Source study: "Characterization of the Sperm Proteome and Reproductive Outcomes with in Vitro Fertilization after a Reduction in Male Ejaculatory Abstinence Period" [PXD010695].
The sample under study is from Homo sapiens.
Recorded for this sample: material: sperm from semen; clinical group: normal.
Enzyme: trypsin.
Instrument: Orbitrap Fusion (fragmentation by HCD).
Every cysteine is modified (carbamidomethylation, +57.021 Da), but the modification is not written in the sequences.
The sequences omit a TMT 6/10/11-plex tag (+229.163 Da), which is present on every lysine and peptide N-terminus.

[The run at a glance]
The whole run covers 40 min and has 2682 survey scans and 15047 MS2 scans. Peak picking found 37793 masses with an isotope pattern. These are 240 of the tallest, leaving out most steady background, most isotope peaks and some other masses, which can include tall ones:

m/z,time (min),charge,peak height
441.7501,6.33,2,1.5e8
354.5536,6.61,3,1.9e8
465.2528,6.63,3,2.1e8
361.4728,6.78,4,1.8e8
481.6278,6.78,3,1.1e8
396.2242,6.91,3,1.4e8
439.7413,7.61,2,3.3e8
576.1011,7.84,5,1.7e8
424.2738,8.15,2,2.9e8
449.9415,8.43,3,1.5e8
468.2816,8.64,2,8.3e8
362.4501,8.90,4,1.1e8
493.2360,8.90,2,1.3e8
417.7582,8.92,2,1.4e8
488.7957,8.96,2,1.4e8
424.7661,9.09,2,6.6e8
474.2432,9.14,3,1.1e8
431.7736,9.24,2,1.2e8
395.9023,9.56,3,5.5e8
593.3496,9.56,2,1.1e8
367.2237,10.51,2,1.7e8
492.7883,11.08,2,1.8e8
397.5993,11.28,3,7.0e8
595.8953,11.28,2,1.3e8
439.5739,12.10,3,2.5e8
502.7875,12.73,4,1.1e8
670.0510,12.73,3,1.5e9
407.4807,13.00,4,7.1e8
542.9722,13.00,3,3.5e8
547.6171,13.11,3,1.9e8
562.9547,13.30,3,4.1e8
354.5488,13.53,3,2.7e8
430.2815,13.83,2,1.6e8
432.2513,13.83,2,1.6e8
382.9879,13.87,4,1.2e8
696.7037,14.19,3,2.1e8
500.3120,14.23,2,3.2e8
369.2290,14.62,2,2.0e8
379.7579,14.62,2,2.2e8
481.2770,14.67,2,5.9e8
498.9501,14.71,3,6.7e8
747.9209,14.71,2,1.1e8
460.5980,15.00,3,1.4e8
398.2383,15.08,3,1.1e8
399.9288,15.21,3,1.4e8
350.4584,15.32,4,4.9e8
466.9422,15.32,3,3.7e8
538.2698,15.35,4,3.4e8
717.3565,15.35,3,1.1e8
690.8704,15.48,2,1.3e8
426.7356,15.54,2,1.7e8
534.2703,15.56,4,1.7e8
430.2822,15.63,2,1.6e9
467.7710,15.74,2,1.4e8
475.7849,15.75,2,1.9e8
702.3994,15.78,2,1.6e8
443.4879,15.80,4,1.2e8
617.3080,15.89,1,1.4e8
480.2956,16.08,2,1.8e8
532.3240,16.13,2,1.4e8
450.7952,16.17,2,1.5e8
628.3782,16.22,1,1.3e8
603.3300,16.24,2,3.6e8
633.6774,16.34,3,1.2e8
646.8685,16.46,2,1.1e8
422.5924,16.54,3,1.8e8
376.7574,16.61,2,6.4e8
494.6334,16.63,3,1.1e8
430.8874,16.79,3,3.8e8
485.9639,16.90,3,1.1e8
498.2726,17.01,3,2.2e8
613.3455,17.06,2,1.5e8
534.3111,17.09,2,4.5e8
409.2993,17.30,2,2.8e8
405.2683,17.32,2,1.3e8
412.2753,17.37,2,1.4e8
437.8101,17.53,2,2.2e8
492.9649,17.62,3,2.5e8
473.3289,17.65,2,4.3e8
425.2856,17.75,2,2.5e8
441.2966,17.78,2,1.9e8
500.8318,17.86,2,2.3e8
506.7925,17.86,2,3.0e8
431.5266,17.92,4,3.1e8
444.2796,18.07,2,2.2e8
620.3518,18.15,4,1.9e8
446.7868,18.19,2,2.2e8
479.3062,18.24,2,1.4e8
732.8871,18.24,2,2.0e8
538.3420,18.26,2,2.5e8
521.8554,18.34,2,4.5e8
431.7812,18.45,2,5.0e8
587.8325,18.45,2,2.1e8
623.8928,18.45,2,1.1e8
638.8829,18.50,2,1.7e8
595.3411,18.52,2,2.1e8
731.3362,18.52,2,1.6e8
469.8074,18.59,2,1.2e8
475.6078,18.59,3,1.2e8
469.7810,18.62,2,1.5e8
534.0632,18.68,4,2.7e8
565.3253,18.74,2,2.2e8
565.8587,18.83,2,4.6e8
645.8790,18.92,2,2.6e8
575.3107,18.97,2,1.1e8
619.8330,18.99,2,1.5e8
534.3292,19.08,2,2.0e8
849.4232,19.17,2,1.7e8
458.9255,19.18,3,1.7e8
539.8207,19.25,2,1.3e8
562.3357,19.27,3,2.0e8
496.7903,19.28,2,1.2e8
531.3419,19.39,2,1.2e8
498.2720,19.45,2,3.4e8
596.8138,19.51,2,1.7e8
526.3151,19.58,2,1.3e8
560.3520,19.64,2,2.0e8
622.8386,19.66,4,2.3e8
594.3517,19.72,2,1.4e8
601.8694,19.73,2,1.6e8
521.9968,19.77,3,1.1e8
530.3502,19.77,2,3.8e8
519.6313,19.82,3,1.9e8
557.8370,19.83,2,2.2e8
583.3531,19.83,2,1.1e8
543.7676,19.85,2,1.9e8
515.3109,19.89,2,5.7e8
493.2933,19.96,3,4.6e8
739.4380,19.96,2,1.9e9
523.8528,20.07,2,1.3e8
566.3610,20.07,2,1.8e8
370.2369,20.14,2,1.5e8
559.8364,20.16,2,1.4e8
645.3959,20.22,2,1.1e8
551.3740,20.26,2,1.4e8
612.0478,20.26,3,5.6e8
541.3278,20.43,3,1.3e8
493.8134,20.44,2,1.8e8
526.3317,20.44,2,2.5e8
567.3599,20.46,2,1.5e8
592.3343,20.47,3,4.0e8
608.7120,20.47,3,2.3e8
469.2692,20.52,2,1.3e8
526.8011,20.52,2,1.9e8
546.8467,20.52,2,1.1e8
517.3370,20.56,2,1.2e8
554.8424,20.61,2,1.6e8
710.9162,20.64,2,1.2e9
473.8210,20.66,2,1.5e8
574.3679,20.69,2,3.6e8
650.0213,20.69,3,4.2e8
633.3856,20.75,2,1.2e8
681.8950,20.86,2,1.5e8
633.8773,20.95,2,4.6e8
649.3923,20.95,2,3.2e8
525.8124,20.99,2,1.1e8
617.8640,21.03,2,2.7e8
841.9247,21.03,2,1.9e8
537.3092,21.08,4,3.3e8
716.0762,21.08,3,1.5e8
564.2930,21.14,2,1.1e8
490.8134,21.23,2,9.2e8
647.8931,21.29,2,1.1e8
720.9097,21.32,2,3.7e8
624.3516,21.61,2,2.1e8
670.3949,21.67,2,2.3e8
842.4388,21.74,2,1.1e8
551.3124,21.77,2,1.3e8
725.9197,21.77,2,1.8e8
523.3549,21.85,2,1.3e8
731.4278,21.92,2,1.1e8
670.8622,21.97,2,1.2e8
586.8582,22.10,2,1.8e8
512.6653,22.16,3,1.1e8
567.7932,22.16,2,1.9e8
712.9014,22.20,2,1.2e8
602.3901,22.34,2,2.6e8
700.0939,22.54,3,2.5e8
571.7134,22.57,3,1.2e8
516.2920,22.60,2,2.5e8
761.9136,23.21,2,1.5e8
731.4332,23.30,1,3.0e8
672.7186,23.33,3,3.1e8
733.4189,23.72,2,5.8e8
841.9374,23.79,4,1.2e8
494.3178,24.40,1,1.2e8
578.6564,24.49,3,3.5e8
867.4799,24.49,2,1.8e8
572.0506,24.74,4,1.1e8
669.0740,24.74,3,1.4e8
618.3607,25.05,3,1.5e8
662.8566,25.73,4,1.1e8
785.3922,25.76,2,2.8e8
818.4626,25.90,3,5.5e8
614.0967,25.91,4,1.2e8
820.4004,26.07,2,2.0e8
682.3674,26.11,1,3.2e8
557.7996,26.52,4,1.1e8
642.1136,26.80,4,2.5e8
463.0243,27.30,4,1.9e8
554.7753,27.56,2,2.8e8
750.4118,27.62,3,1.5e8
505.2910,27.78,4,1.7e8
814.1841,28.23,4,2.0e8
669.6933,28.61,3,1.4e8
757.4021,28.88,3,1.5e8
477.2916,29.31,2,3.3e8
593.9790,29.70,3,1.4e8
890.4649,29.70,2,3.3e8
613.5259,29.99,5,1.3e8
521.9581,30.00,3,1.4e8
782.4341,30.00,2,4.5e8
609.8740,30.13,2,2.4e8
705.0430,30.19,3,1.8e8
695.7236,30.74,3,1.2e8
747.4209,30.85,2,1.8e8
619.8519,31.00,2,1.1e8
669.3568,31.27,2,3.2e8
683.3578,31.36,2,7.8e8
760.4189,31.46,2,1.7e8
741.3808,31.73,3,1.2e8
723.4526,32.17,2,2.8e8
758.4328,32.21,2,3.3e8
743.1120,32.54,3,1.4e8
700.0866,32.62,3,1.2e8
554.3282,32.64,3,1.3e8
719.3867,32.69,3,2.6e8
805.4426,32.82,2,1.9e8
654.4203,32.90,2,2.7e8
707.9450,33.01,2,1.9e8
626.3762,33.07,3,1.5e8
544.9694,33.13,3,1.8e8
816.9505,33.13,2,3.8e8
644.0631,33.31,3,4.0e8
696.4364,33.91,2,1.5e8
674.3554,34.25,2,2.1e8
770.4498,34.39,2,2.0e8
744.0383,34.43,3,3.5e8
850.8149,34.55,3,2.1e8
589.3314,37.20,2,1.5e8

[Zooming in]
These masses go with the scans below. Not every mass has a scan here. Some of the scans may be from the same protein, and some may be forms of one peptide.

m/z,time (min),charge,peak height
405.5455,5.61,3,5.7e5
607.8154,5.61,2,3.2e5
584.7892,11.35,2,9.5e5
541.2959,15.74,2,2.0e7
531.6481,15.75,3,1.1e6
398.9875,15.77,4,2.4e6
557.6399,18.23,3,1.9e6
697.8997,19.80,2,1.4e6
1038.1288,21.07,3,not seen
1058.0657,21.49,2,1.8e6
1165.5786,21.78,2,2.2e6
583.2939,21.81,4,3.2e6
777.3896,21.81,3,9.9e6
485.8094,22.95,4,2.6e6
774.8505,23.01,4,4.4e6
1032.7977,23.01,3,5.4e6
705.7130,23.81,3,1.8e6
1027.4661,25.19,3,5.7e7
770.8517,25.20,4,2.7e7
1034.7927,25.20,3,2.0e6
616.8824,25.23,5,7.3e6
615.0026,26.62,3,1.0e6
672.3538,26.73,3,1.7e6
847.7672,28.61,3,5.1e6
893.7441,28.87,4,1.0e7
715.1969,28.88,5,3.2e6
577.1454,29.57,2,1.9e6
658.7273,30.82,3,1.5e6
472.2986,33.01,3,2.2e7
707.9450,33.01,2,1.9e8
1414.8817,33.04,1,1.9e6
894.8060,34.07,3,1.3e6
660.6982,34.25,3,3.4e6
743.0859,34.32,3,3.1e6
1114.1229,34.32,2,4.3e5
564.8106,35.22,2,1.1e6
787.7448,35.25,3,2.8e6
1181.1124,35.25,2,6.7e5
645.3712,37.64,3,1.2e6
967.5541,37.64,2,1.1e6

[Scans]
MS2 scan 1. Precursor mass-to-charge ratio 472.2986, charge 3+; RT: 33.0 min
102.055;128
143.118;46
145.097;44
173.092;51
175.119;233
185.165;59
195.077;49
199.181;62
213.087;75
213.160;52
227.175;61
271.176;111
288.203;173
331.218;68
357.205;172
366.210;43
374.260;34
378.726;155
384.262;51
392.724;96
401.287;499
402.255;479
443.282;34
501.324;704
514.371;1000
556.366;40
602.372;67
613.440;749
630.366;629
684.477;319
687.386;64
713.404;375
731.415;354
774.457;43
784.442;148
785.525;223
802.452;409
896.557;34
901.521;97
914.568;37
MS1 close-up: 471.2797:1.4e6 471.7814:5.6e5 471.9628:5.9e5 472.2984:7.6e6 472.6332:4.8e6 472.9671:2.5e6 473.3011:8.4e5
Fragment assignments:
514.371	y4
613.440	y5
501.324	b3
630.366	b4
401.287	y3
402.255	b2
802.452	b6
713.404	b5-H2O
731.415	b5
684.477	y6
175.119	y1
785.525	y7
288.203	y2
784.442	b6-H2O
102.055	E immonium
271.176	y2-NH3
901.521	b7
331.218	b1
602.372	a4
199.181	int. LL-CO
227.175	int. LL
185.165	int. VL-CO
213.160	int. VL
173.092	int. TA
384.262	y3-NH3
145.097	int. TA-CO
774.457	a6
914.568	y8
374.260	a2
896.557	y8-H2O
Peptide matches:
* TAVETAVLLLR (confidence 99%)

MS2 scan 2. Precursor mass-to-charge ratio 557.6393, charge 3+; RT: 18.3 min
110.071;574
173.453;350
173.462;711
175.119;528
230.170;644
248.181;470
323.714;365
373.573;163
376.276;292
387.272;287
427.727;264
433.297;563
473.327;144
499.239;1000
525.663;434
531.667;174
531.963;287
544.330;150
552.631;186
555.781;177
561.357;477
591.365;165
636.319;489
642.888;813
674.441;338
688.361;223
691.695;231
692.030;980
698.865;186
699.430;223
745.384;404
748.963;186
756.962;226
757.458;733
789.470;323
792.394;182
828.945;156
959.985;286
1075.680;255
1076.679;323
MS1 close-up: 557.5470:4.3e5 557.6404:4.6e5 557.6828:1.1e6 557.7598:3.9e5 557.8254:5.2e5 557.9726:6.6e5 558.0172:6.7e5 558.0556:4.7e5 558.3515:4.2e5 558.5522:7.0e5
Fragment assignments:
499.239	b7^2
230.170	tag ion
110.071	H immonium
433.297	y2
561.357	y3
745.384	b5
674.441	y4
789.470	y5
376.276	y1
688.361	b4
555.781	b8^2
544.330	y3-NH3
Peptide matches:
* NWASGHDLQGK (confidence 99%)

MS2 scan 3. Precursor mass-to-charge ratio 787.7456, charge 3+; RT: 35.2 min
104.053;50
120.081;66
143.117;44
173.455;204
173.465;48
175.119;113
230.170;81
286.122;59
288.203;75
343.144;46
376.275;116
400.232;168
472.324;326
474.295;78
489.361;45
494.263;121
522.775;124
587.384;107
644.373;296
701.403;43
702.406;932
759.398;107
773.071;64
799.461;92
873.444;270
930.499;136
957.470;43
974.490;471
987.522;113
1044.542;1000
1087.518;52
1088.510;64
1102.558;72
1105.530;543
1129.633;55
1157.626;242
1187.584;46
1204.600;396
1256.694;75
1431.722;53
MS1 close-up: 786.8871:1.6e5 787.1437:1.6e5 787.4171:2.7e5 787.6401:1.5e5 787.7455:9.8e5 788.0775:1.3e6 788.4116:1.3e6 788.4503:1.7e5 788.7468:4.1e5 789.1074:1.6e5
Fragment assignments:
1044.542	b8
702.406	b4
1105.530	y10
974.490	y9
1204.600	y11
472.324	y4
644.373	y6
873.444	y8
1157.626	b9
930.499	b6
987.522	b7
175.119	y1
587.384	b3
759.398	y7
799.461	b5
230.170	tag ion
474.295	b2
288.203	y2
1256.694	b10
1088.510	y10-NH3
286.122	int. PMG
1129.633	a9
1431.722	y14
1087.518	y10-H2O
104.053	M immonium
343.144	int. PMGG
957.470	y9-NH3
Peptide matches:
* MLLDPMGGIVMTNDGN(deam)AILR (confidence 98%)

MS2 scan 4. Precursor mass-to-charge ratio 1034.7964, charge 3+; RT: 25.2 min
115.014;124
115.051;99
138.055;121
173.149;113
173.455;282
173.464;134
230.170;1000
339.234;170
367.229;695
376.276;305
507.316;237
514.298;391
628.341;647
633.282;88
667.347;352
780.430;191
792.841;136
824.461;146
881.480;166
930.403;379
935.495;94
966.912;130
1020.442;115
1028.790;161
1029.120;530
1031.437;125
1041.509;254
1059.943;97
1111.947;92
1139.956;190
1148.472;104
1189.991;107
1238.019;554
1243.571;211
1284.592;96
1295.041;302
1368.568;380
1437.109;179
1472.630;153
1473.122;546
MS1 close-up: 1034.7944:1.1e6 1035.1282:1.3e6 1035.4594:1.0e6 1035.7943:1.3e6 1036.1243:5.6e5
Fragment assignments: no assignments
Peptide matches: no reliable match

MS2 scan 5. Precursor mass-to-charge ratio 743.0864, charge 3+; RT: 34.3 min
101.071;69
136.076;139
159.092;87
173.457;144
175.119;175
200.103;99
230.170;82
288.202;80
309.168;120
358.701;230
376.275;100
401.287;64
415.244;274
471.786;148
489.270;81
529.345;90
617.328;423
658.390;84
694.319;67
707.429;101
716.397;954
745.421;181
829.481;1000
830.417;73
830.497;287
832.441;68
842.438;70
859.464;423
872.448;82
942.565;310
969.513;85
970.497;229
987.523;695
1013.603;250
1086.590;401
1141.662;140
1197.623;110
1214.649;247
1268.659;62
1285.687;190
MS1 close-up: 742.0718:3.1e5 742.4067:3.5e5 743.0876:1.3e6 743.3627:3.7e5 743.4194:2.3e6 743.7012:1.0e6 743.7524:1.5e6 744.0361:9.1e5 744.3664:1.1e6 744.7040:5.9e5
Fragment assignments:
829.481	b5
716.397	b4
987.523	y8
617.328	b3
859.464	y7
1086.590	y9
942.565	b6
1013.603	b7
1214.649	y10
970.497	y8-NH3
1285.687	y11
745.421	y6
175.119	y1
1141.662	b8
1197.623	y10-NH3
200.103	int. AQ
529.345	y4
969.513	y8-H2O
658.390	y5
230.170	tag ion
489.270	b2
288.202	y2
842.438	y7-NH3
101.071	Q immonium
401.287	y3
1268.659	y11-NH3
Peptide matches:
* QMQVLLAQVQNSEQLLR (confidence 99%)

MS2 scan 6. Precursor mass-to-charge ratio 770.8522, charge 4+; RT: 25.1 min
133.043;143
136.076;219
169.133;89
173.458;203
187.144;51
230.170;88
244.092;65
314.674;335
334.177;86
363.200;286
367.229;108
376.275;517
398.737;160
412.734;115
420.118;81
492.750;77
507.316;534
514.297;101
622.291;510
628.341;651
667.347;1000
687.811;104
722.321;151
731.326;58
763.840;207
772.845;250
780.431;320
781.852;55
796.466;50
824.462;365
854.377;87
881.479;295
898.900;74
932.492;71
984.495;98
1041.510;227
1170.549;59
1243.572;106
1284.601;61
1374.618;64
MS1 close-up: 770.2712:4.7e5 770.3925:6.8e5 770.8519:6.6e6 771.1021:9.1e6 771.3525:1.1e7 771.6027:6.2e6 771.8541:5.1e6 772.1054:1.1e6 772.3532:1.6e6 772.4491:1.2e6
Fragment assignments:
667.347	y3
628.341	b3
507.316	y2
376.275	y1
622.291	b9^2
824.462	b5
314.674	b3^2
780.431	y4
881.479	y5
363.200	b4^2
772.845	b12-H2O^2
1041.510	b7
136.076	Y immonium
722.321	b11-H2O^2
133.043	C(cam) immonium
412.734	b5^2
367.229	b1
1243.572	b9
687.811	b10^2
514.297	b2
984.495	b6
230.170	tag ion
854.377	b13-H2O^2
334.177	y3^2
420.118	int. CGSD
492.750	b6^2
898.900	b14^2
244.092	int. NE
1374.618	b10
1284.601	y8
1170.549	y7
731.326	b11^2
781.852	b12^2
796.466	a5
Peptide matches:
* HFNPVCGSDMSTYANECTLCMK (confidence 99%)

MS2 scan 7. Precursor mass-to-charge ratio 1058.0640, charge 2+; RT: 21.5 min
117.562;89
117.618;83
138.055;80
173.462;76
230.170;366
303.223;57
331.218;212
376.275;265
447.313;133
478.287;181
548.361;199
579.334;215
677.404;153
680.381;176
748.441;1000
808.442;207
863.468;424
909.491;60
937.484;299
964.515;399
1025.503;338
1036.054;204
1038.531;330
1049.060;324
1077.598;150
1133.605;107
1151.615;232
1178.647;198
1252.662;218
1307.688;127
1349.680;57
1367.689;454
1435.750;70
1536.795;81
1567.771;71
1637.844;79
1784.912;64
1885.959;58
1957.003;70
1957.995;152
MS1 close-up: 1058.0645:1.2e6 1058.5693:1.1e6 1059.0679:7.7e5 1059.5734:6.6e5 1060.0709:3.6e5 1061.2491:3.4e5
Fragment assignments:
748.441	y5
1367.689	b10
863.468	y6
964.515	y7
230.170	tag ion
1038.531	b7
1049.060	p-H2O^2
937.484	b6
376.275	y1
1151.615	b8
1252.662	b9
579.334	b3
331.218	b1
808.442	b5
548.361	y3
1178.647	y9
478.287	b2
680.381	b4
677.404	y4
1077.598	y8
447.313	y2
1307.688	y10
1133.605	b8-H2O
1536.795	y12
1637.844	y13
1567.771	b12
1435.750	y11
1784.912	y14
909.491	a6
1349.680	b10-H2O
303.223	a1
Peptide matches:
* TFTTQETITN(deam)AETAK (confidence 99%)

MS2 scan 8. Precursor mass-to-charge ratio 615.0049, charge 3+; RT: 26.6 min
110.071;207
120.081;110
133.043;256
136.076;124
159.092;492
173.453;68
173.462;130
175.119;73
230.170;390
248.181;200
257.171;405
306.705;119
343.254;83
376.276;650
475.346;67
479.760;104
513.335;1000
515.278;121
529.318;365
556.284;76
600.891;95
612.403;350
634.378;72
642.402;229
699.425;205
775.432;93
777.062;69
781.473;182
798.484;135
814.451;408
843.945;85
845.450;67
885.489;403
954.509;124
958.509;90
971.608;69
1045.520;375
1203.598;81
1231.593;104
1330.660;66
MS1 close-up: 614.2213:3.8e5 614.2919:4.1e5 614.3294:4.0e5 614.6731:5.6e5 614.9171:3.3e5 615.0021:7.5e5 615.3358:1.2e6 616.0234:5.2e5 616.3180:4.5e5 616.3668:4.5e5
Fragment assignments:
513.335	y2
376.276	y1
159.092	W immonium
814.451	b6
257.171	y2^2
885.489	b7
230.170	tag ion
1045.520	b8
529.318	b3
612.403	y3
133.043	C(cam) immonium
642.402	b4
110.071	H immonium
699.425	b5
798.484	y4
515.278	y6^2
306.705	y3^2
1231.593	b9
479.760	y5^2
958.509	y5
343.254	b1
1203.598	a9
1330.660	b10
Peptide matches:
* IADLGN(deam)ACWVHK (confidence 99%)

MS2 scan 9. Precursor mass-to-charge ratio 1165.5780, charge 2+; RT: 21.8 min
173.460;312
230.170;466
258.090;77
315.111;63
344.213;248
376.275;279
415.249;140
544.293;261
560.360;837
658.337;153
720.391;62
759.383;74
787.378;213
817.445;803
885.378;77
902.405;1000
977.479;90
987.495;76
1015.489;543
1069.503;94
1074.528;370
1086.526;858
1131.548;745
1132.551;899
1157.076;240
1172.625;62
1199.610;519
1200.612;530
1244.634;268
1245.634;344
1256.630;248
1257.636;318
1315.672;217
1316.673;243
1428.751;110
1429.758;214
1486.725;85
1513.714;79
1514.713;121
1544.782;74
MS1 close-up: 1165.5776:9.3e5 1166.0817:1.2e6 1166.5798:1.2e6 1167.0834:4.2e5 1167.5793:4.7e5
Fragment assignments:
902.405	b6
1132.551	y8 13C
1086.526	b8
560.360	y3
817.445	y5
1131.548	y8
1015.489	b7
1200.612	b9 13C
1199.610	b9
230.170	tag ion
1074.528	y7
1245.634	y9 13C
1257.636	b10 13C
376.275	y1
1244.634	y9
544.293	b3
344.213	b1
1256.630	b10
1316.673	y10 13C
1157.076	p-NH3^2
1315.672	y10
787.378	b5
658.337	b4
415.249	b2
1514.713	b12 13C
1428.751	y11
1069.503	b8-NH3
977.479	y6
1513.714	b12
258.090	int. PC
885.378	b6-NH3
987.495	a7
759.383	a5
315.111	int. GPC
720.391	y4
Peptide matches:
* NAENEDLALGPCPCPSK (confidence 99%)

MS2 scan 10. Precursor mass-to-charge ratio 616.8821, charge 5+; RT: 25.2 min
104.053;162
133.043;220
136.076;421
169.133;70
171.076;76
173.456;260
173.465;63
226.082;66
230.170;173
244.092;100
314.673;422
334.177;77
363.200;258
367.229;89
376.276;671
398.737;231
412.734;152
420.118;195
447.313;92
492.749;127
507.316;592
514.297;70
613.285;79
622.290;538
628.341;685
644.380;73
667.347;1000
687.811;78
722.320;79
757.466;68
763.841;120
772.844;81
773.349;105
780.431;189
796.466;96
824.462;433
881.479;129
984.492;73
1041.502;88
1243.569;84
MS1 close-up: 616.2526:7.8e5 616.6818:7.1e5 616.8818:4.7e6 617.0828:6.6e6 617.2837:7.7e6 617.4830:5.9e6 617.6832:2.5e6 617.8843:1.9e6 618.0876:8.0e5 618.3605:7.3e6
Same neutral mass as scan 6, at another charge and at about the same time. Recurring here: that scan's b9^2, b10^2, y1, y2, y3, y3^2, y4 and y5.
Fragment assignments:
667.347	y3
628.341	b3
376.276	y1
507.316	y2
622.290	b9^2
824.462	b5
314.673	b3^2
136.076	Y immonium
363.200	b4^2
133.043	C(cam) immonium
420.118	int. CGSD
780.431	y4
230.170	tag ion
104.053	M immonium
412.734	b5^2
881.479	y5
492.749	b6^2
773.349	b12-H2O^2 13C
244.092	int. NE
796.466	a5
367.229	b1
1243.569	b9
772.844	b12-H2O^2
613.285	p-H2O^5
722.320	b11-H2O^2
687.811	b10^2
334.177	y3^2
984.492	b6
514.297	b2
226.082	int. NE-H2O
Peptide matches:
* HFNPVCGSDMSTYANECTLCMK (confidence 99%)

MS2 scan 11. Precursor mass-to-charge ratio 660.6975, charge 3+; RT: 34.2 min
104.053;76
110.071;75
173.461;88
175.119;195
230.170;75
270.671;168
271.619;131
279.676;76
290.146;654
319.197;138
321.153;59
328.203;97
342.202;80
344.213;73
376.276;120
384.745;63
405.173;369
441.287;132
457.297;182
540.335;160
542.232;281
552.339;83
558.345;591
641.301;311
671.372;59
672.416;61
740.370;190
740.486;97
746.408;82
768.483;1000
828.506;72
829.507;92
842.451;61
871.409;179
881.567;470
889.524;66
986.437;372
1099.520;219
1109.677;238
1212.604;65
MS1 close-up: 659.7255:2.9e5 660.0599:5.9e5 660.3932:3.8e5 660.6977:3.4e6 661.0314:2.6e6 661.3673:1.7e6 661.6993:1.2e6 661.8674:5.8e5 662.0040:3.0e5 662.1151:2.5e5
Fragment assignments:
768.483	b5
290.146	y2
558.345	b3
881.567	b6
986.437	y8
405.173	y3
641.301	y5
542.232	y4
1109.677	b8
1099.520	y9
175.119	y1
740.370	y6
457.297	b2
871.409	y7
540.335	b3-H2O
271.619	y4^2
740.486	a5
552.339	int. PLLLD
342.202	int. LLD
104.053	M immonium
230.170	tag ion
110.071	H immonium
344.213	b1
1212.604	y10
321.153	y5^2
Peptide matches:
* NITPLLLDMVVHN(deam)DR (confidence 99%)

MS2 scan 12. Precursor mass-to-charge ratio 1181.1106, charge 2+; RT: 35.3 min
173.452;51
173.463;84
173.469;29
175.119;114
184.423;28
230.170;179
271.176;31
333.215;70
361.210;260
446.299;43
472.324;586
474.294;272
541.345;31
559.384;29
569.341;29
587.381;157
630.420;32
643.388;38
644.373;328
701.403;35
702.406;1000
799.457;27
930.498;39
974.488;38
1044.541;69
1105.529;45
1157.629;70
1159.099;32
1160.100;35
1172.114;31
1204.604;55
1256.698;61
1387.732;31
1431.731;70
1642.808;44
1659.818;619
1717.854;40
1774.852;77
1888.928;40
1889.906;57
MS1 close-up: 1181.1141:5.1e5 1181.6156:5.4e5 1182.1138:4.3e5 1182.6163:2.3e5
Same neutral mass as scan 3, at another charge and at about the same time. Shared peaks include scan 3's b10, y1, y4, y6, y9, y10, y11 and y14.
Fragment assignments:
702.406	b4
1659.818	y16
472.324	y4
644.373	y6
474.294	b2
361.210	b1
230.170	tag ion
587.381	b3
175.119	y1
1157.629	b9
333.215	a1
1431.731	y14
1044.541	b8
1256.698	b10
1889.906	b16
1204.604	y11
1105.529	y10
446.299	a2
1717.854	b14
930.498	b6
974.488	y9
1172.114	p-H2O^2
271.176	y2-NH3
1387.732	b11
559.384	a3
799.457	b5
Peptide matches:
* MLLDPMGGIVMTNDGN(deam)AILR (confidence 99%)

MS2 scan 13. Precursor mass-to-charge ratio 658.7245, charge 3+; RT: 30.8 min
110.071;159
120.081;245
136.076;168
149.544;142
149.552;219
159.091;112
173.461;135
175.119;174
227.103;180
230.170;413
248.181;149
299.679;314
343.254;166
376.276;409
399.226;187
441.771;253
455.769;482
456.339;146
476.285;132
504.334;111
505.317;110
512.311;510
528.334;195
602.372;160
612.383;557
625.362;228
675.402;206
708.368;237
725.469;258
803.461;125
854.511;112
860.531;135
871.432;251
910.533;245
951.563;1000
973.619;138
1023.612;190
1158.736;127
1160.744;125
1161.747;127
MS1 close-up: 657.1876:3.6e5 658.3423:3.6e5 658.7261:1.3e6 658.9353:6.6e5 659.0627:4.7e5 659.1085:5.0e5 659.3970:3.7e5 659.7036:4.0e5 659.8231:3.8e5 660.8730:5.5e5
Fragment assignments:
951.563	y9
612.383	y6
512.311	b7^2
455.769	b6^2
230.170	tag ion
299.679	b3^2
725.469	y7
910.533	b6
625.362	b9^2
1023.612	b7
399.226	b5^2
227.103	int. PE
175.119	y1
476.285	y9^2
854.511	y8
Peptide matches:
* RPDQALLPELPGLGLR (confidence 90%)

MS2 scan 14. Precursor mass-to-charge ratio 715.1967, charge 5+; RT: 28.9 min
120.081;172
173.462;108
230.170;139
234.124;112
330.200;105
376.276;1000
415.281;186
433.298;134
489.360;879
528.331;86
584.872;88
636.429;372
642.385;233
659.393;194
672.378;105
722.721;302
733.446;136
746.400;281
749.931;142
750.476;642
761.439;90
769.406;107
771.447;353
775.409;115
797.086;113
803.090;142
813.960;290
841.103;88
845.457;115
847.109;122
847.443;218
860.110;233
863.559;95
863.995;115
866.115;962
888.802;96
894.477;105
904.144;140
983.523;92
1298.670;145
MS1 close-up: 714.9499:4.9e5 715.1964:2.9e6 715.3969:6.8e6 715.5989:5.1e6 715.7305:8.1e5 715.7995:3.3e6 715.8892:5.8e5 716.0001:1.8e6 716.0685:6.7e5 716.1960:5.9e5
Fragment assignments:
376.276	y1
866.115	b21^3
489.360	y2
750.476	y4
636.429	y3
722.721	b16^3
813.960	b11^2
746.400	b17^3
642.385	b7^2
847.443	b20^3 13C
659.393	y10-H2O^2
415.281	b3^2
120.081	F immonium
1298.670	b21^2
749.931	b10^2
230.170	tag ion
733.446	y4-NH3
847.109	b20^3
775.409	b18^3
863.559	y5
584.872	b6^2
528.331	b5^2
Peptide matches:
* KIEPELDGSAQVTSHDASTNGLINFIK (confidence 99%)

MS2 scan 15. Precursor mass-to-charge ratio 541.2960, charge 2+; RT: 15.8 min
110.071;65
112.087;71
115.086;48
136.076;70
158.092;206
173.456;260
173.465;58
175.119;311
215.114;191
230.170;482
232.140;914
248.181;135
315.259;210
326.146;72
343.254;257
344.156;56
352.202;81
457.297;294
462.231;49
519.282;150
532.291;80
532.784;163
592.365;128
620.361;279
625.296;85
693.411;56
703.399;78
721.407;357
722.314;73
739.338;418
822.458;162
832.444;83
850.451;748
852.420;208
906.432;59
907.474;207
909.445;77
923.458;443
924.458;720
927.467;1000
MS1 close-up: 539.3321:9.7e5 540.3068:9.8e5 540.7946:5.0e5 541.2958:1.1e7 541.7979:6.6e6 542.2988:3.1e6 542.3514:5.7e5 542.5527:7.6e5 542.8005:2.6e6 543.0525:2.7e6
Fragment assignments:
232.140	y2
850.451	b5
230.170	tag ion
739.338	y6
721.407	b4
175.119	y1
457.297	b2
620.361	b3
343.254	b1
315.259	a1
907.474	b6
158.092	y1-NH3
215.114	y2-NH3
532.784	p-NH3^2
822.458	a5
592.365	a3
625.296	y5
832.444	b5-H2O
532.291	p-H2O^2
703.399	b4-H2O
722.314	y6-NH3
112.087	R-NH3 immonium
136.076	Y immonium
693.411	a4
344.156	y3-NH3
462.231	y4
Peptide matches:
* INYTEGR (confidence 99%)

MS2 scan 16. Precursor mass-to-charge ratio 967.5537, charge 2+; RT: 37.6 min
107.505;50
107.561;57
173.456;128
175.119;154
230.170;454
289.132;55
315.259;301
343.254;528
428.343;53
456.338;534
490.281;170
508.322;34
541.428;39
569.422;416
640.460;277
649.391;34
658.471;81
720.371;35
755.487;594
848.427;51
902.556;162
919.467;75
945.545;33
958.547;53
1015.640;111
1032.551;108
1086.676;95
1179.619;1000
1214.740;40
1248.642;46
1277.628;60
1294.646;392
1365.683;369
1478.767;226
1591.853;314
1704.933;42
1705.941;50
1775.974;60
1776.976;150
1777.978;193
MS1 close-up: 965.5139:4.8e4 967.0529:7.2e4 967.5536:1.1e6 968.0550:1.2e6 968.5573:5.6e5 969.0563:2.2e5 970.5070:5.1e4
Fragment assignments:
1179.619	y10
755.487	b5
456.338	b2
343.254	b1
230.170	tag ion
569.422	b3
1294.646	y11
1365.683	y12
1591.853	y14
315.259	a1
640.460	b4
1478.767	y13
490.281	y4
902.556	b6
175.119	y1
1015.640	b7
1032.551	y9
1086.676	b8
919.467	y8
1277.628	y11-NH3
289.132	y2-NH3
958.547	p-H2O^2
428.343	a2
848.427	y7
1214.740	b9
541.428	a3
720.371	y6
Peptide matches:
* ILLAN(deam)FLAQTEALMR (confidence 99%)

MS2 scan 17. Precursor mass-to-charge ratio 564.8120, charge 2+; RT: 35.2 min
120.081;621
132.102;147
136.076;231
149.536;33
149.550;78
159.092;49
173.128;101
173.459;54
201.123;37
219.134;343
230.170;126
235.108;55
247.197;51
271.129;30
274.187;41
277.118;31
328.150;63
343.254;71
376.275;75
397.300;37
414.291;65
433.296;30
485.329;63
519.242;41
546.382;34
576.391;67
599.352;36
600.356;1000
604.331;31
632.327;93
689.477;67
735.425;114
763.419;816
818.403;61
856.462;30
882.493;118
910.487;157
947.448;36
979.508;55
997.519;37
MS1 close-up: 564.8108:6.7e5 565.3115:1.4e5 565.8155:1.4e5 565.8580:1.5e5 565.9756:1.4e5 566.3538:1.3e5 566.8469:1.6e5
Fragment assignments:
600.356	b4
763.419	b5
120.081	F immonium
219.134	y2
136.076	Y immonium
910.487	b6
132.102	y1
230.170	tag ion
882.493	a6
735.425	a5
343.254	b1
414.291	b2
485.329	b3
235.108	int. FS
979.508	b7-H2O
201.123	y2-H2O
997.519	b7
Peptide matches:
* LAADYFSL (confidence 99%)

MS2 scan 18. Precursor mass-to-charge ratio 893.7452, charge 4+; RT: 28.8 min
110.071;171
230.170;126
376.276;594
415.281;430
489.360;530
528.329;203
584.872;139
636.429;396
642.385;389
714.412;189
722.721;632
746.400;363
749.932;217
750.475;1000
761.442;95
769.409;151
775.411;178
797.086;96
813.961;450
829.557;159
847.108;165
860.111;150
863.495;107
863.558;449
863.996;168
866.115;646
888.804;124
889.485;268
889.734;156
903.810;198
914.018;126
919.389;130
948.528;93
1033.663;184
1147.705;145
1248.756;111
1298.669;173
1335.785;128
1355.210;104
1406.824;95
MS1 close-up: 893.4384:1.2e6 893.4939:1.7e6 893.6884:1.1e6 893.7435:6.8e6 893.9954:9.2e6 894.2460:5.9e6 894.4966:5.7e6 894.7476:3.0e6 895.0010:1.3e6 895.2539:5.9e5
The same neutral mass as scan 14, in a different charge state and at about the same time. The peaks in common include scan 14's b20^3, b21^2, b21^3, y1, y2, y3, y4 and y5.
Fragment assignments:
750.475	y4
866.115	b21^3
722.721	b16^3
376.276	y1
489.360	y2
813.961	b11^2
863.558	y5
415.281	b3^2
636.429	y3
642.385	b7^2
746.400	b17^3
889.485	p-NH3^4
749.932	b10^2
528.329	b5^2
903.810	b22^3
714.412	b9^2
1033.663	y7
775.411	b18^3
1298.669	b21^2
110.071	H immonium
863.996	b12^2 13C
847.108	b20^3
829.557	b3
889.734	p-NH3^4 13C
1147.705	y8
584.872	b6^2
1335.785	y10
914.018	b13^2
230.170	tag ion
1248.756	y9
863.495	b12^2
1355.210	b22^2
1406.824	y11
948.528	b14-H2O^2
Peptide matches:
* KIEPELDGSAQVTSHDASTNGLINFIK (confidence 99%)

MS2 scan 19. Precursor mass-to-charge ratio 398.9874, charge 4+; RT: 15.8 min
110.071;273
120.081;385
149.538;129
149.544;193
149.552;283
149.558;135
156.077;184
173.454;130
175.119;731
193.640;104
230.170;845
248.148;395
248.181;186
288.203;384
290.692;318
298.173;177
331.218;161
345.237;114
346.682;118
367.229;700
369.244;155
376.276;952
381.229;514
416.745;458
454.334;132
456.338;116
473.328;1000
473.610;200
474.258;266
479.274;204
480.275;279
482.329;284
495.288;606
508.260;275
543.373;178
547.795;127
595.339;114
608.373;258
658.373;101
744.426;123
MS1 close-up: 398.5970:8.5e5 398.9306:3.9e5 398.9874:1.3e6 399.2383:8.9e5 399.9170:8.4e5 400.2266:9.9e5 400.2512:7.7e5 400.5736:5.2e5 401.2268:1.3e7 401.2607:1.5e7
Fragment assignments:
230.170	tag ion
175.119	y1
381.229	b4^2
416.745	b5^2
120.081	F immonium
482.329	b2-NH3
474.258	y6^2
473.610	b8^3
547.795	y7^2
744.426	b4-NH3
193.640	b1^2
658.373	int. DANK
Peptide matches:
* RLFDANKDR (confidence 99%)

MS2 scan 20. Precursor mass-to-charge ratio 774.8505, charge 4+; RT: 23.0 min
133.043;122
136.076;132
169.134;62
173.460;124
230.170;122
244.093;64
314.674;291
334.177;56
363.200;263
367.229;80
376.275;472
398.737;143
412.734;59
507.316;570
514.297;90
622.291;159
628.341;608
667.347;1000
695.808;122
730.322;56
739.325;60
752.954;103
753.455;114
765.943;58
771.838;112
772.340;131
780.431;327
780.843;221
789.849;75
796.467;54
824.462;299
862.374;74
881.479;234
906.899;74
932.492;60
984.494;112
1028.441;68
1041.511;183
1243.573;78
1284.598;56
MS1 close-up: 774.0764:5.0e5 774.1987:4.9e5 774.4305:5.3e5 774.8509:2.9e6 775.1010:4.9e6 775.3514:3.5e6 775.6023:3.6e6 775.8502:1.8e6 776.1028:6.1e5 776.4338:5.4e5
Relative to scan 6, the neutral mass is about 15.99 Da heavier. The peaks in common include scan 6's b9^2, y1, y2, y3, y3^2, y4, y5 and y8. Shifted by that mass, divided by the ion's charge: that scan's b10^2 to 695.808, b11^2 to 739.325, b12^2 to 789.849, b14^2 to 906.899.
Fragment assignments:
667.347	y3
628.341	b3
507.316	y2
376.275	y1
780.431	y4
824.462	b5
314.674	b3^2
363.200	b4^2
881.479	y5
780.843	b12-H2O^2
1041.511	b7
622.291	b9^2
136.076	Y immonium
133.043	C(cam) immonium
230.170	tag ion
695.808	b10^2
984.494	b6
514.297	b2
367.229	b1
1243.573	b9
789.849	b12^2
862.374	b13-H2O^2
906.899	b14^2
1028.441	b16^2
244.093	int. NE
739.325	b11^2
412.734	b5^2
334.177	y3^2
1284.598	y8
730.322	b11-H2O^2
796.467	a5
Peptide matches:
* HFNPVCGSDM(ox)STYANECTLCMK (confidence 99%)

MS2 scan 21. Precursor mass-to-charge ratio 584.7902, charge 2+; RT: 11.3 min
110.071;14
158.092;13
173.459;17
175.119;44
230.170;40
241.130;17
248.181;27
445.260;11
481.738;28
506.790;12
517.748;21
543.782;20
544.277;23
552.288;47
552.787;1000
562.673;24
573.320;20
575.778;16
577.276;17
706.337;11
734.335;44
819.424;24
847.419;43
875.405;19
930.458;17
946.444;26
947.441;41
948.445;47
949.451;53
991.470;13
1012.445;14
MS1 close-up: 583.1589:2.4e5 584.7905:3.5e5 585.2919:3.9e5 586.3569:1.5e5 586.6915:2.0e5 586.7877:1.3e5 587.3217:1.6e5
Fragment assignments: no assignments
Peptide matches: unassigned

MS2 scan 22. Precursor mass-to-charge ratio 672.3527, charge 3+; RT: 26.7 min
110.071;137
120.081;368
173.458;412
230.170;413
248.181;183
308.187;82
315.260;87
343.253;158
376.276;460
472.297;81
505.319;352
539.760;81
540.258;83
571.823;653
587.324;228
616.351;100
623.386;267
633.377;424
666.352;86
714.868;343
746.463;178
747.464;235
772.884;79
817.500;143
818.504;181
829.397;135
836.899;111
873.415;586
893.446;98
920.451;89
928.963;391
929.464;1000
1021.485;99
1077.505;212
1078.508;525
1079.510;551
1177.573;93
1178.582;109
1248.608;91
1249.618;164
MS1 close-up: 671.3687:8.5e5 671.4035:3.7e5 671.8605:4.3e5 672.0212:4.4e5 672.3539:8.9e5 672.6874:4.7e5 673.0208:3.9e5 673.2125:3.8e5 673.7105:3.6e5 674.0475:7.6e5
Fragment assignments: no assignments
Peptide matches: not identified

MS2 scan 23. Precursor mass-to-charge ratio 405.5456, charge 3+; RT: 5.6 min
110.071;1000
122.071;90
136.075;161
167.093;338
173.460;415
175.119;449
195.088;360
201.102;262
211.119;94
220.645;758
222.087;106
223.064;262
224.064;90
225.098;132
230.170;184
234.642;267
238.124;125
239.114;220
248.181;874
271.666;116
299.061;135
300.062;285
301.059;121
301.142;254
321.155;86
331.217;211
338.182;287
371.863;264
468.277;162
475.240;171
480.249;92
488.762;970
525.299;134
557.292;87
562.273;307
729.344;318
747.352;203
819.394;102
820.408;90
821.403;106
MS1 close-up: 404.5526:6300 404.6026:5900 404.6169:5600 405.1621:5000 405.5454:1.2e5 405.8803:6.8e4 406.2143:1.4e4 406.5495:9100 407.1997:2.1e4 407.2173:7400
Fragment assignments:
110.071	H immonium
175.119	y1
729.344	y6-H2O
562.273	y4
338.182	y2
234.642	b2^2
331.217	b1
747.352	y6
230.170	tag ion
475.240	y3
468.277	b2
136.075	Y immonium
525.299	b3
238.124	y3^2
321.155	y2-NH3
Peptide matches:
* THGQSHYR (confidence 99%)

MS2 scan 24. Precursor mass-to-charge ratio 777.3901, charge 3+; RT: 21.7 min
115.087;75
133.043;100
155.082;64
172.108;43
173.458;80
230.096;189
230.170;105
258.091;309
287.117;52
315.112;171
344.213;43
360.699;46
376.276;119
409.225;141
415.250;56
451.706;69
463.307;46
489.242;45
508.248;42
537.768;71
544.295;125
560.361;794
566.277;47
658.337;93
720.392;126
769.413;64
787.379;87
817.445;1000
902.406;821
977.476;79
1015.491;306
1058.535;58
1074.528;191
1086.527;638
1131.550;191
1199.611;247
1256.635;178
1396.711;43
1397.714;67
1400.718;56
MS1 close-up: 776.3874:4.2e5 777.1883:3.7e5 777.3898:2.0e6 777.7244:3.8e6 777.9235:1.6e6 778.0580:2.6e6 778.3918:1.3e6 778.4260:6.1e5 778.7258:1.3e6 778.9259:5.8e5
Same neutral mass as scan 9, in a different charge state and at about the same time. The peaks in common include that scan's b10, y1, y3, y4, y5, y6, y7 and y8.
Fragment assignments:
817.445	y5
902.406	b6
560.361	y3
1086.527	b8
258.091	int. PC
1015.491	b7
1199.611	b9
1074.528	y7
1131.550	y8
230.096	int. PC-CO
1256.635	b10
315.112	int. GPC
409.225	y5^2
720.392	y4
544.295	b3
376.276	y1
230.170	tag ion
133.043	C(cam) immonium
658.337	b4
787.379	b5
977.476	y6
537.768	y7^2
155.082	int. GP
1058.535	a8
415.250	b2
566.277	y8^2
360.699	y4^2
463.307	y2
489.242	y6^2
344.213	b1
Peptide matches:
* NAENEDLALGPCPCPSK (confidence 99%)

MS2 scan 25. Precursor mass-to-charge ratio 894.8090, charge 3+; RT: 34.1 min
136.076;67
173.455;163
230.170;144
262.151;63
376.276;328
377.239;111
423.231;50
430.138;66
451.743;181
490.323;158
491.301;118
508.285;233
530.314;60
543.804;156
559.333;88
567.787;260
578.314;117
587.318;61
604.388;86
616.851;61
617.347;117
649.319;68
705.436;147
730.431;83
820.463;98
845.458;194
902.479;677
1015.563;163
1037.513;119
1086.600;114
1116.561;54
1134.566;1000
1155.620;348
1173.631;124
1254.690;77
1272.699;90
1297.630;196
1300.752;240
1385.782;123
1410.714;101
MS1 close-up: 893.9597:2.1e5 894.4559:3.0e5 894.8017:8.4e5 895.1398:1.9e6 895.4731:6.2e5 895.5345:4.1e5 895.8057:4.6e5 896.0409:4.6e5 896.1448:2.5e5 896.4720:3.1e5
Fragment assignments:
1134.566	y8
902.479	b7
1155.620	b10-H2O
376.276	y1
567.787	y8^2
1297.630	y9
845.458	b6
1015.563	b8
705.436	y4
230.170	tag ion
1173.631	b10
1385.782	b12
1037.513	y7
491.301	y2
617.347	b4
1086.600	b9
1410.714	y10
820.463	y5
1272.699	b11
604.388	y3
730.431	b5
1254.690	b11-H2O
649.319	y9^2
136.076	Y immonium
430.138	int. PGCD
530.314	b3
1116.561	y8-H2O
Peptide matches:
* SVNSLDGLASVLYPGCDTLDK (confidence 99%)

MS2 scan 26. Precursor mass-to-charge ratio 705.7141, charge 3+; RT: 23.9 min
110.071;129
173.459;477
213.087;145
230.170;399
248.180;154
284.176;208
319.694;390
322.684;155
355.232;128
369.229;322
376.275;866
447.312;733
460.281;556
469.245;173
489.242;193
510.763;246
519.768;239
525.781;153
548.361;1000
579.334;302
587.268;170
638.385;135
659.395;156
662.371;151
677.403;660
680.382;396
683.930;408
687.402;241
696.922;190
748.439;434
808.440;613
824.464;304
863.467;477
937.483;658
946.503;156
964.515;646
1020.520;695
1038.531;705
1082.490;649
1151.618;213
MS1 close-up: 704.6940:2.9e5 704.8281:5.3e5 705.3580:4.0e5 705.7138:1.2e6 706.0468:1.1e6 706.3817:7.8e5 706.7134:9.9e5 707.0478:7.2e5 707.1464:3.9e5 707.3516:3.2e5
Same neutral mass as scan 7, in a different charge state, but 2 min later. Shared peaks include that scan's b8, y1, y2, y3, y4, y5, y6 and y7.
Fragment assignments:
548.361	y3
376.275	y1
447.312	y2
1038.531	b7
1020.520	b7-H2O
677.403	y4
937.483	b6
964.515	y7
808.440	b5
863.467	y6
748.439	y5
230.170	tag ion
680.382	b4
579.334	b3
1151.618	b8
946.503	y7-H2O
659.395	y4-H2O
662.371	b4-H2O
Peptide matches:
* TFTTQETITN(deam)AETAK (confidence 99%)

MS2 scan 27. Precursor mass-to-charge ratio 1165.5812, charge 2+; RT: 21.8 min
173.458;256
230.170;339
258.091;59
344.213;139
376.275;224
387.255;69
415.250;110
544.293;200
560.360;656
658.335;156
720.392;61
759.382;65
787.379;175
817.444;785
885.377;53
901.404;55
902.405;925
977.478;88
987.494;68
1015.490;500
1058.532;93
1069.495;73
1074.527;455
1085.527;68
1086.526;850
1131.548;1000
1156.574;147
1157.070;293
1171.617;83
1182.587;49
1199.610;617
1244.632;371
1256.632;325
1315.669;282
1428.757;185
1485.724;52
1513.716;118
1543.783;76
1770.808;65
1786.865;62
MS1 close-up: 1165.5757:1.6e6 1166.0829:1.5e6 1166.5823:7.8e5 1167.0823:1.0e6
Same neutral mass as scan 24, in a different charge state and at about the same time. The peaks in common include scan 24's b10, y1, y3, y4, y5, y6, y7 and y8.
Fragment assignments:
1131.548	y8
902.405	b6
1086.526	b8
817.444	y5
560.360	y3
1199.610	b9
1015.490	b7
1074.527	y7
1244.632	y9
230.170	tag ion
1256.632	b10
1157.070	p-NH3^2
1315.669	y10
376.275	y1
544.293	b3
1428.757	y11
787.379	b5
658.335	b4
1156.574	p-H2O^2
344.213	b1
1513.716	b12
415.250	b2
1058.532	a8
977.478	y6
1171.617	a9
1543.783	y12
1069.495	b8-NH3
387.255	a2
987.494	a7
1770.808	b14
759.382	a5
1786.865	y14
720.392	y4
258.091	int. PC
885.377	b6-NH3
1485.724	a12
1182.587	b9-NH3
Peptide matches:
* NAENEDLALGPCPCPSK (confidence 99%)

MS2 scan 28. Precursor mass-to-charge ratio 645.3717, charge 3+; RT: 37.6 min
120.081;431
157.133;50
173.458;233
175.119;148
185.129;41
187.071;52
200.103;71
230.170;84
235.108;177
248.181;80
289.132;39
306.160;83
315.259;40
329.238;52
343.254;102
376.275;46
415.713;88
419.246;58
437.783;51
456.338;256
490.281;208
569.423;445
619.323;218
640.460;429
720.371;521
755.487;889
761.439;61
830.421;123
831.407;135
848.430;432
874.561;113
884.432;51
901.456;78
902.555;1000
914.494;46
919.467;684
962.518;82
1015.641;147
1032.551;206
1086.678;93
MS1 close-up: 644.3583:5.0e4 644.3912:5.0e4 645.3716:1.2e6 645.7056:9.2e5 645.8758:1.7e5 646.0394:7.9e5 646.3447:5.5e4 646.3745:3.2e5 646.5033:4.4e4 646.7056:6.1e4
Same neutral mass as scan 16, in a different charge state and at about the same time. The peaks in common include that scan's b7, b8, y1, y4, y6, y7, y8 and y9.
Fragment assignments:
902.555	b6
755.487	b5
919.467	y8
720.371	y6
569.423	b3
848.430	y7
120.081	F immonium
640.460	b4
456.338	b2
619.323	y5
490.281	y4
1032.551	y9
175.119	y1
1015.641	b7
831.407	y7-NH3
830.421	y7-H2O
874.561	a6
343.254	b1
1086.678	b8
415.713	y7-H2O^2
230.170	tag ion
306.160	y2
901.456	y8-H2O
200.103	int. AQ
419.246	y3
187.071	int. AN(deam)
157.133	int. LA-CO
185.129	int. LA
315.259	a1
289.132	y2-NH3
Peptide matches:
* ILLAN(deam)FLAQTEALMR (confidence 99%)

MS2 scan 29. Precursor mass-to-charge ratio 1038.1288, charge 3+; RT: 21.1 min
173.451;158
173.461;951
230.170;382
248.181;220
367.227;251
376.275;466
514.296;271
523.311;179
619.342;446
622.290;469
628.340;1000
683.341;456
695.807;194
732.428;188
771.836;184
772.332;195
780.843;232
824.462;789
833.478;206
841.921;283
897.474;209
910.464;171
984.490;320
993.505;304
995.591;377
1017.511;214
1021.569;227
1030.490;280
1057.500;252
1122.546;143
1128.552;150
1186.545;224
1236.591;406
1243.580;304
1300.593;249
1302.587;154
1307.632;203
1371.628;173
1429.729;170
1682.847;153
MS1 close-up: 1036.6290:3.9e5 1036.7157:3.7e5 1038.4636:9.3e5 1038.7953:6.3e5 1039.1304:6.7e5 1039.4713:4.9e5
Compared with scan 20, this peptide measures about 15.99 Da heavier. Recurring here: that scan's b2, b3, b5, b6, b9, b9^2, b10^2 and y1. Shifted by that mass: scan 20's y2 to 523.311, y3 to 683.341, y5 to 897.474, y8 to 1300.593.
Fragment assignments:
628.340	b3
824.462	b5
622.290	b9^2
376.275	y1
683.341	y3
619.342	y3-CH4SO
1236.591	y8-CH4SO
230.170	tag ion
984.490	b6
993.505	y6-CH4SO
1243.580	b9
514.296	b2
1057.500	y6
367.227	b1
1300.593	y8
780.843	b12-H2O^2
1186.545	y7
897.474	y5
833.478	y5-CH4SO
1307.632	y9-CH4SO
695.807	b10^2
732.428	y4-CH4SO
523.311	y2
1371.628	y9
1128.552	b8
1122.546	y7-CH4SO
Peptide matches:
* HFNPVCGSDM(ox)STYANECTLCM(ox)K (confidence 99%)

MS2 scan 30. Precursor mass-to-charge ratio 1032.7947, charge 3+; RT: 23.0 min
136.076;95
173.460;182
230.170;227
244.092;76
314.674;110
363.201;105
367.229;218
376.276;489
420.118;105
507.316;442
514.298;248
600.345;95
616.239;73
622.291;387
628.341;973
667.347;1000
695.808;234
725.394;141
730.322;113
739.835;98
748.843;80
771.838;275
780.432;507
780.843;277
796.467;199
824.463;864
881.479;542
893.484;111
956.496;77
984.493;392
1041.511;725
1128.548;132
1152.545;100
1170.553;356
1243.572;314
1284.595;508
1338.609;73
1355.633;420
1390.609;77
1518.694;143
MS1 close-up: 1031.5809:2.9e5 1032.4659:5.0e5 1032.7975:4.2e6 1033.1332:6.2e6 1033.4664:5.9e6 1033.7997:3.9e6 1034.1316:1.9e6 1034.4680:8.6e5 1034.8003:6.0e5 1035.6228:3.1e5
Same neutral mass as scan 20, in a different charge state and at about the same time. The peaks in common include that scan's b9^2, b10^2, y1, y2, y3, y4, y5 and y8.
Fragment assignments:
667.347	y3
628.341	b3
824.463	b5
1041.511	b7
881.479	y5
1284.595	y8
780.432	y4
376.276	y1
507.316	y2
1355.633	y9
984.493	b6
622.291	b9^2
1170.553	y7
1243.572	b9
780.843	b12-H2O^2
514.298	b2
695.808	b10^2
230.170	tag ion
367.229	b1
796.467	a5
1518.694	y10
725.394	b4
1128.548	b8
730.322	b11-H2O^2
314.674	b3^2
363.201	b4^2
420.118	int. CGSD
1152.545	y7-H2O
600.345	a3
136.076	Y immonium
956.496	a6
1390.609	b10
244.092	int. NE
616.239	int. PVCGSD
1338.609	y9-NH3
Peptide matches:
* HFNPVCGSDM(ox)STYANECTLCMK (confidence 99%)

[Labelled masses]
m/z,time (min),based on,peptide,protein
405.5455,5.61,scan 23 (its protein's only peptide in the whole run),THGQSHYR,PRM2 (rests on one peptide)
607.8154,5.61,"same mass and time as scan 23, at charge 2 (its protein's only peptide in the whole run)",THGQSHYR,PRM2 (rests on one peptide)
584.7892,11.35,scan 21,unassigned,-
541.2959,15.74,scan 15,INYTEGR,GPI
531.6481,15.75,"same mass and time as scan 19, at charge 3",RLFDANKDR,GPI
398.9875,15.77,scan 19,RLFDANKDR,GPI
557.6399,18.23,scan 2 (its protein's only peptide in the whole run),NWASGHDLQGK,NDUFA7 (rests on one peptide)
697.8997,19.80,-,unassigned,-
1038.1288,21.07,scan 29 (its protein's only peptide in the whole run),HFNPVCGSDM(ox)STYANECTLCM(ox)K,SPINK2 (rests on one peptide)
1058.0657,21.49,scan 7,TFTTQETITN(deam)AETAK,GPI
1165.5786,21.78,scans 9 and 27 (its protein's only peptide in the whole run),NAENEDLALGPCPCPSK,FNDC8 (rests on one peptide)
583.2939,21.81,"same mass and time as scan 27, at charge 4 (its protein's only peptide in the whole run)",NAENEDLALGPCPCPSK,FNDC8 (rests on one peptide)
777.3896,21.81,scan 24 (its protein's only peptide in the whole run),NAENEDLALGPCPCPSK,FNDC8 (rests on one peptide)
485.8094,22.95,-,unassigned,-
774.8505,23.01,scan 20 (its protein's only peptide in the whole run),HFNPVCGSDM(ox)STYANECTLCMK,SPINK2 (rests on one peptide)
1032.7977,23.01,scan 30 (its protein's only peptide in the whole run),HFNPVCGSDM(ox)STYANECTLCMK,SPINK2 (rests on one peptide)
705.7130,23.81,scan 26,TFTTQETITN(deam)AETAK,GPI
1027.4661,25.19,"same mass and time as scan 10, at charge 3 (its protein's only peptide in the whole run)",HFNPVCGSDMSTYANECTLCMK,SPINK2 (rests on one peptide)
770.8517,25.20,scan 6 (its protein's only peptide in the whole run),HFNPVCGSDMSTYANECTLCMK,SPINK2 (rests on one peptide)
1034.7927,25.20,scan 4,unassigned,-
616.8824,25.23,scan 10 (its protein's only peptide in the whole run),HFNPVCGSDMSTYANECTLCMK,SPINK2 (rests on one peptide)
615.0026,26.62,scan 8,IADLGN(deam)ACWVHK,SRPK2 (or a close relative)
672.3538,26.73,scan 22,unassigned,-
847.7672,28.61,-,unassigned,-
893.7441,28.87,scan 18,KIEPELDGSAQVTSHDASTNGLINFIK,GPI
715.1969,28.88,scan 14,KIEPELDGSAQVTSHDASTNGLINFIK,GPI
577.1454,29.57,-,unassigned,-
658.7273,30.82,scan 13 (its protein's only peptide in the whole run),RPDQALLPELPGLGLR,AGRP (rests on one peptide)
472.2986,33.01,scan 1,TAVETAVLLLR,CCT3
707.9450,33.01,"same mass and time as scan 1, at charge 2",TAVETAVLLLR,CCT3
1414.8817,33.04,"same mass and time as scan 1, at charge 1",TAVETAVLLLR,CCT3
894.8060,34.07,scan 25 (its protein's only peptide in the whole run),SVNSLDGLASVLYPGCDTLDK,ACSL3 (rests on one peptide)
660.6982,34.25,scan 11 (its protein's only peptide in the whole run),NITPLLLDMVVHN(deam)DR,H2AB1 (or a close relative) (rests on one peptide)
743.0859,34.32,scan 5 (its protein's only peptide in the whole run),QMQVLLAQVQNSEQLLR,RABEP2 (rests on one peptide)
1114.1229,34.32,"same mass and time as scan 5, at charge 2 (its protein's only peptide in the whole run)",QMQVLLAQVQNSEQLLR,RABEP2 (rests on one peptide)
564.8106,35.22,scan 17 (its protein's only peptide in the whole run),LAADYFSL,LRRC14 (rests on one peptide)
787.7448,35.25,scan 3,MLLDPMGGIVMTNDGN(deam)AILR,CCT3
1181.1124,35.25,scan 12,MLLDPMGGIVMTNDGN(deam)AILR,CCT3
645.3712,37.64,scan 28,ILLAN(deam)FLAQTEALMR,GPI
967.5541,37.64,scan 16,ILLAN(deam)FLAQTEALMR,GPI

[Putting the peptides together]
- Scans 1, 3 and 12: 2 peptides of T-complex protein 1 subunit gamma (CCT3, P49368). These scans cover residues 49-68 and 508-518 of its 545 residues.
- Scans 7, 14, 15, 16, 18, 19, 26 and 28: 5 peptides of Glucose-6-phosphate isomerase (GPI, P06744). These scans cover residues 28-36, 90-96, 212-226, 424-438 and 524-550 of its 558 residues.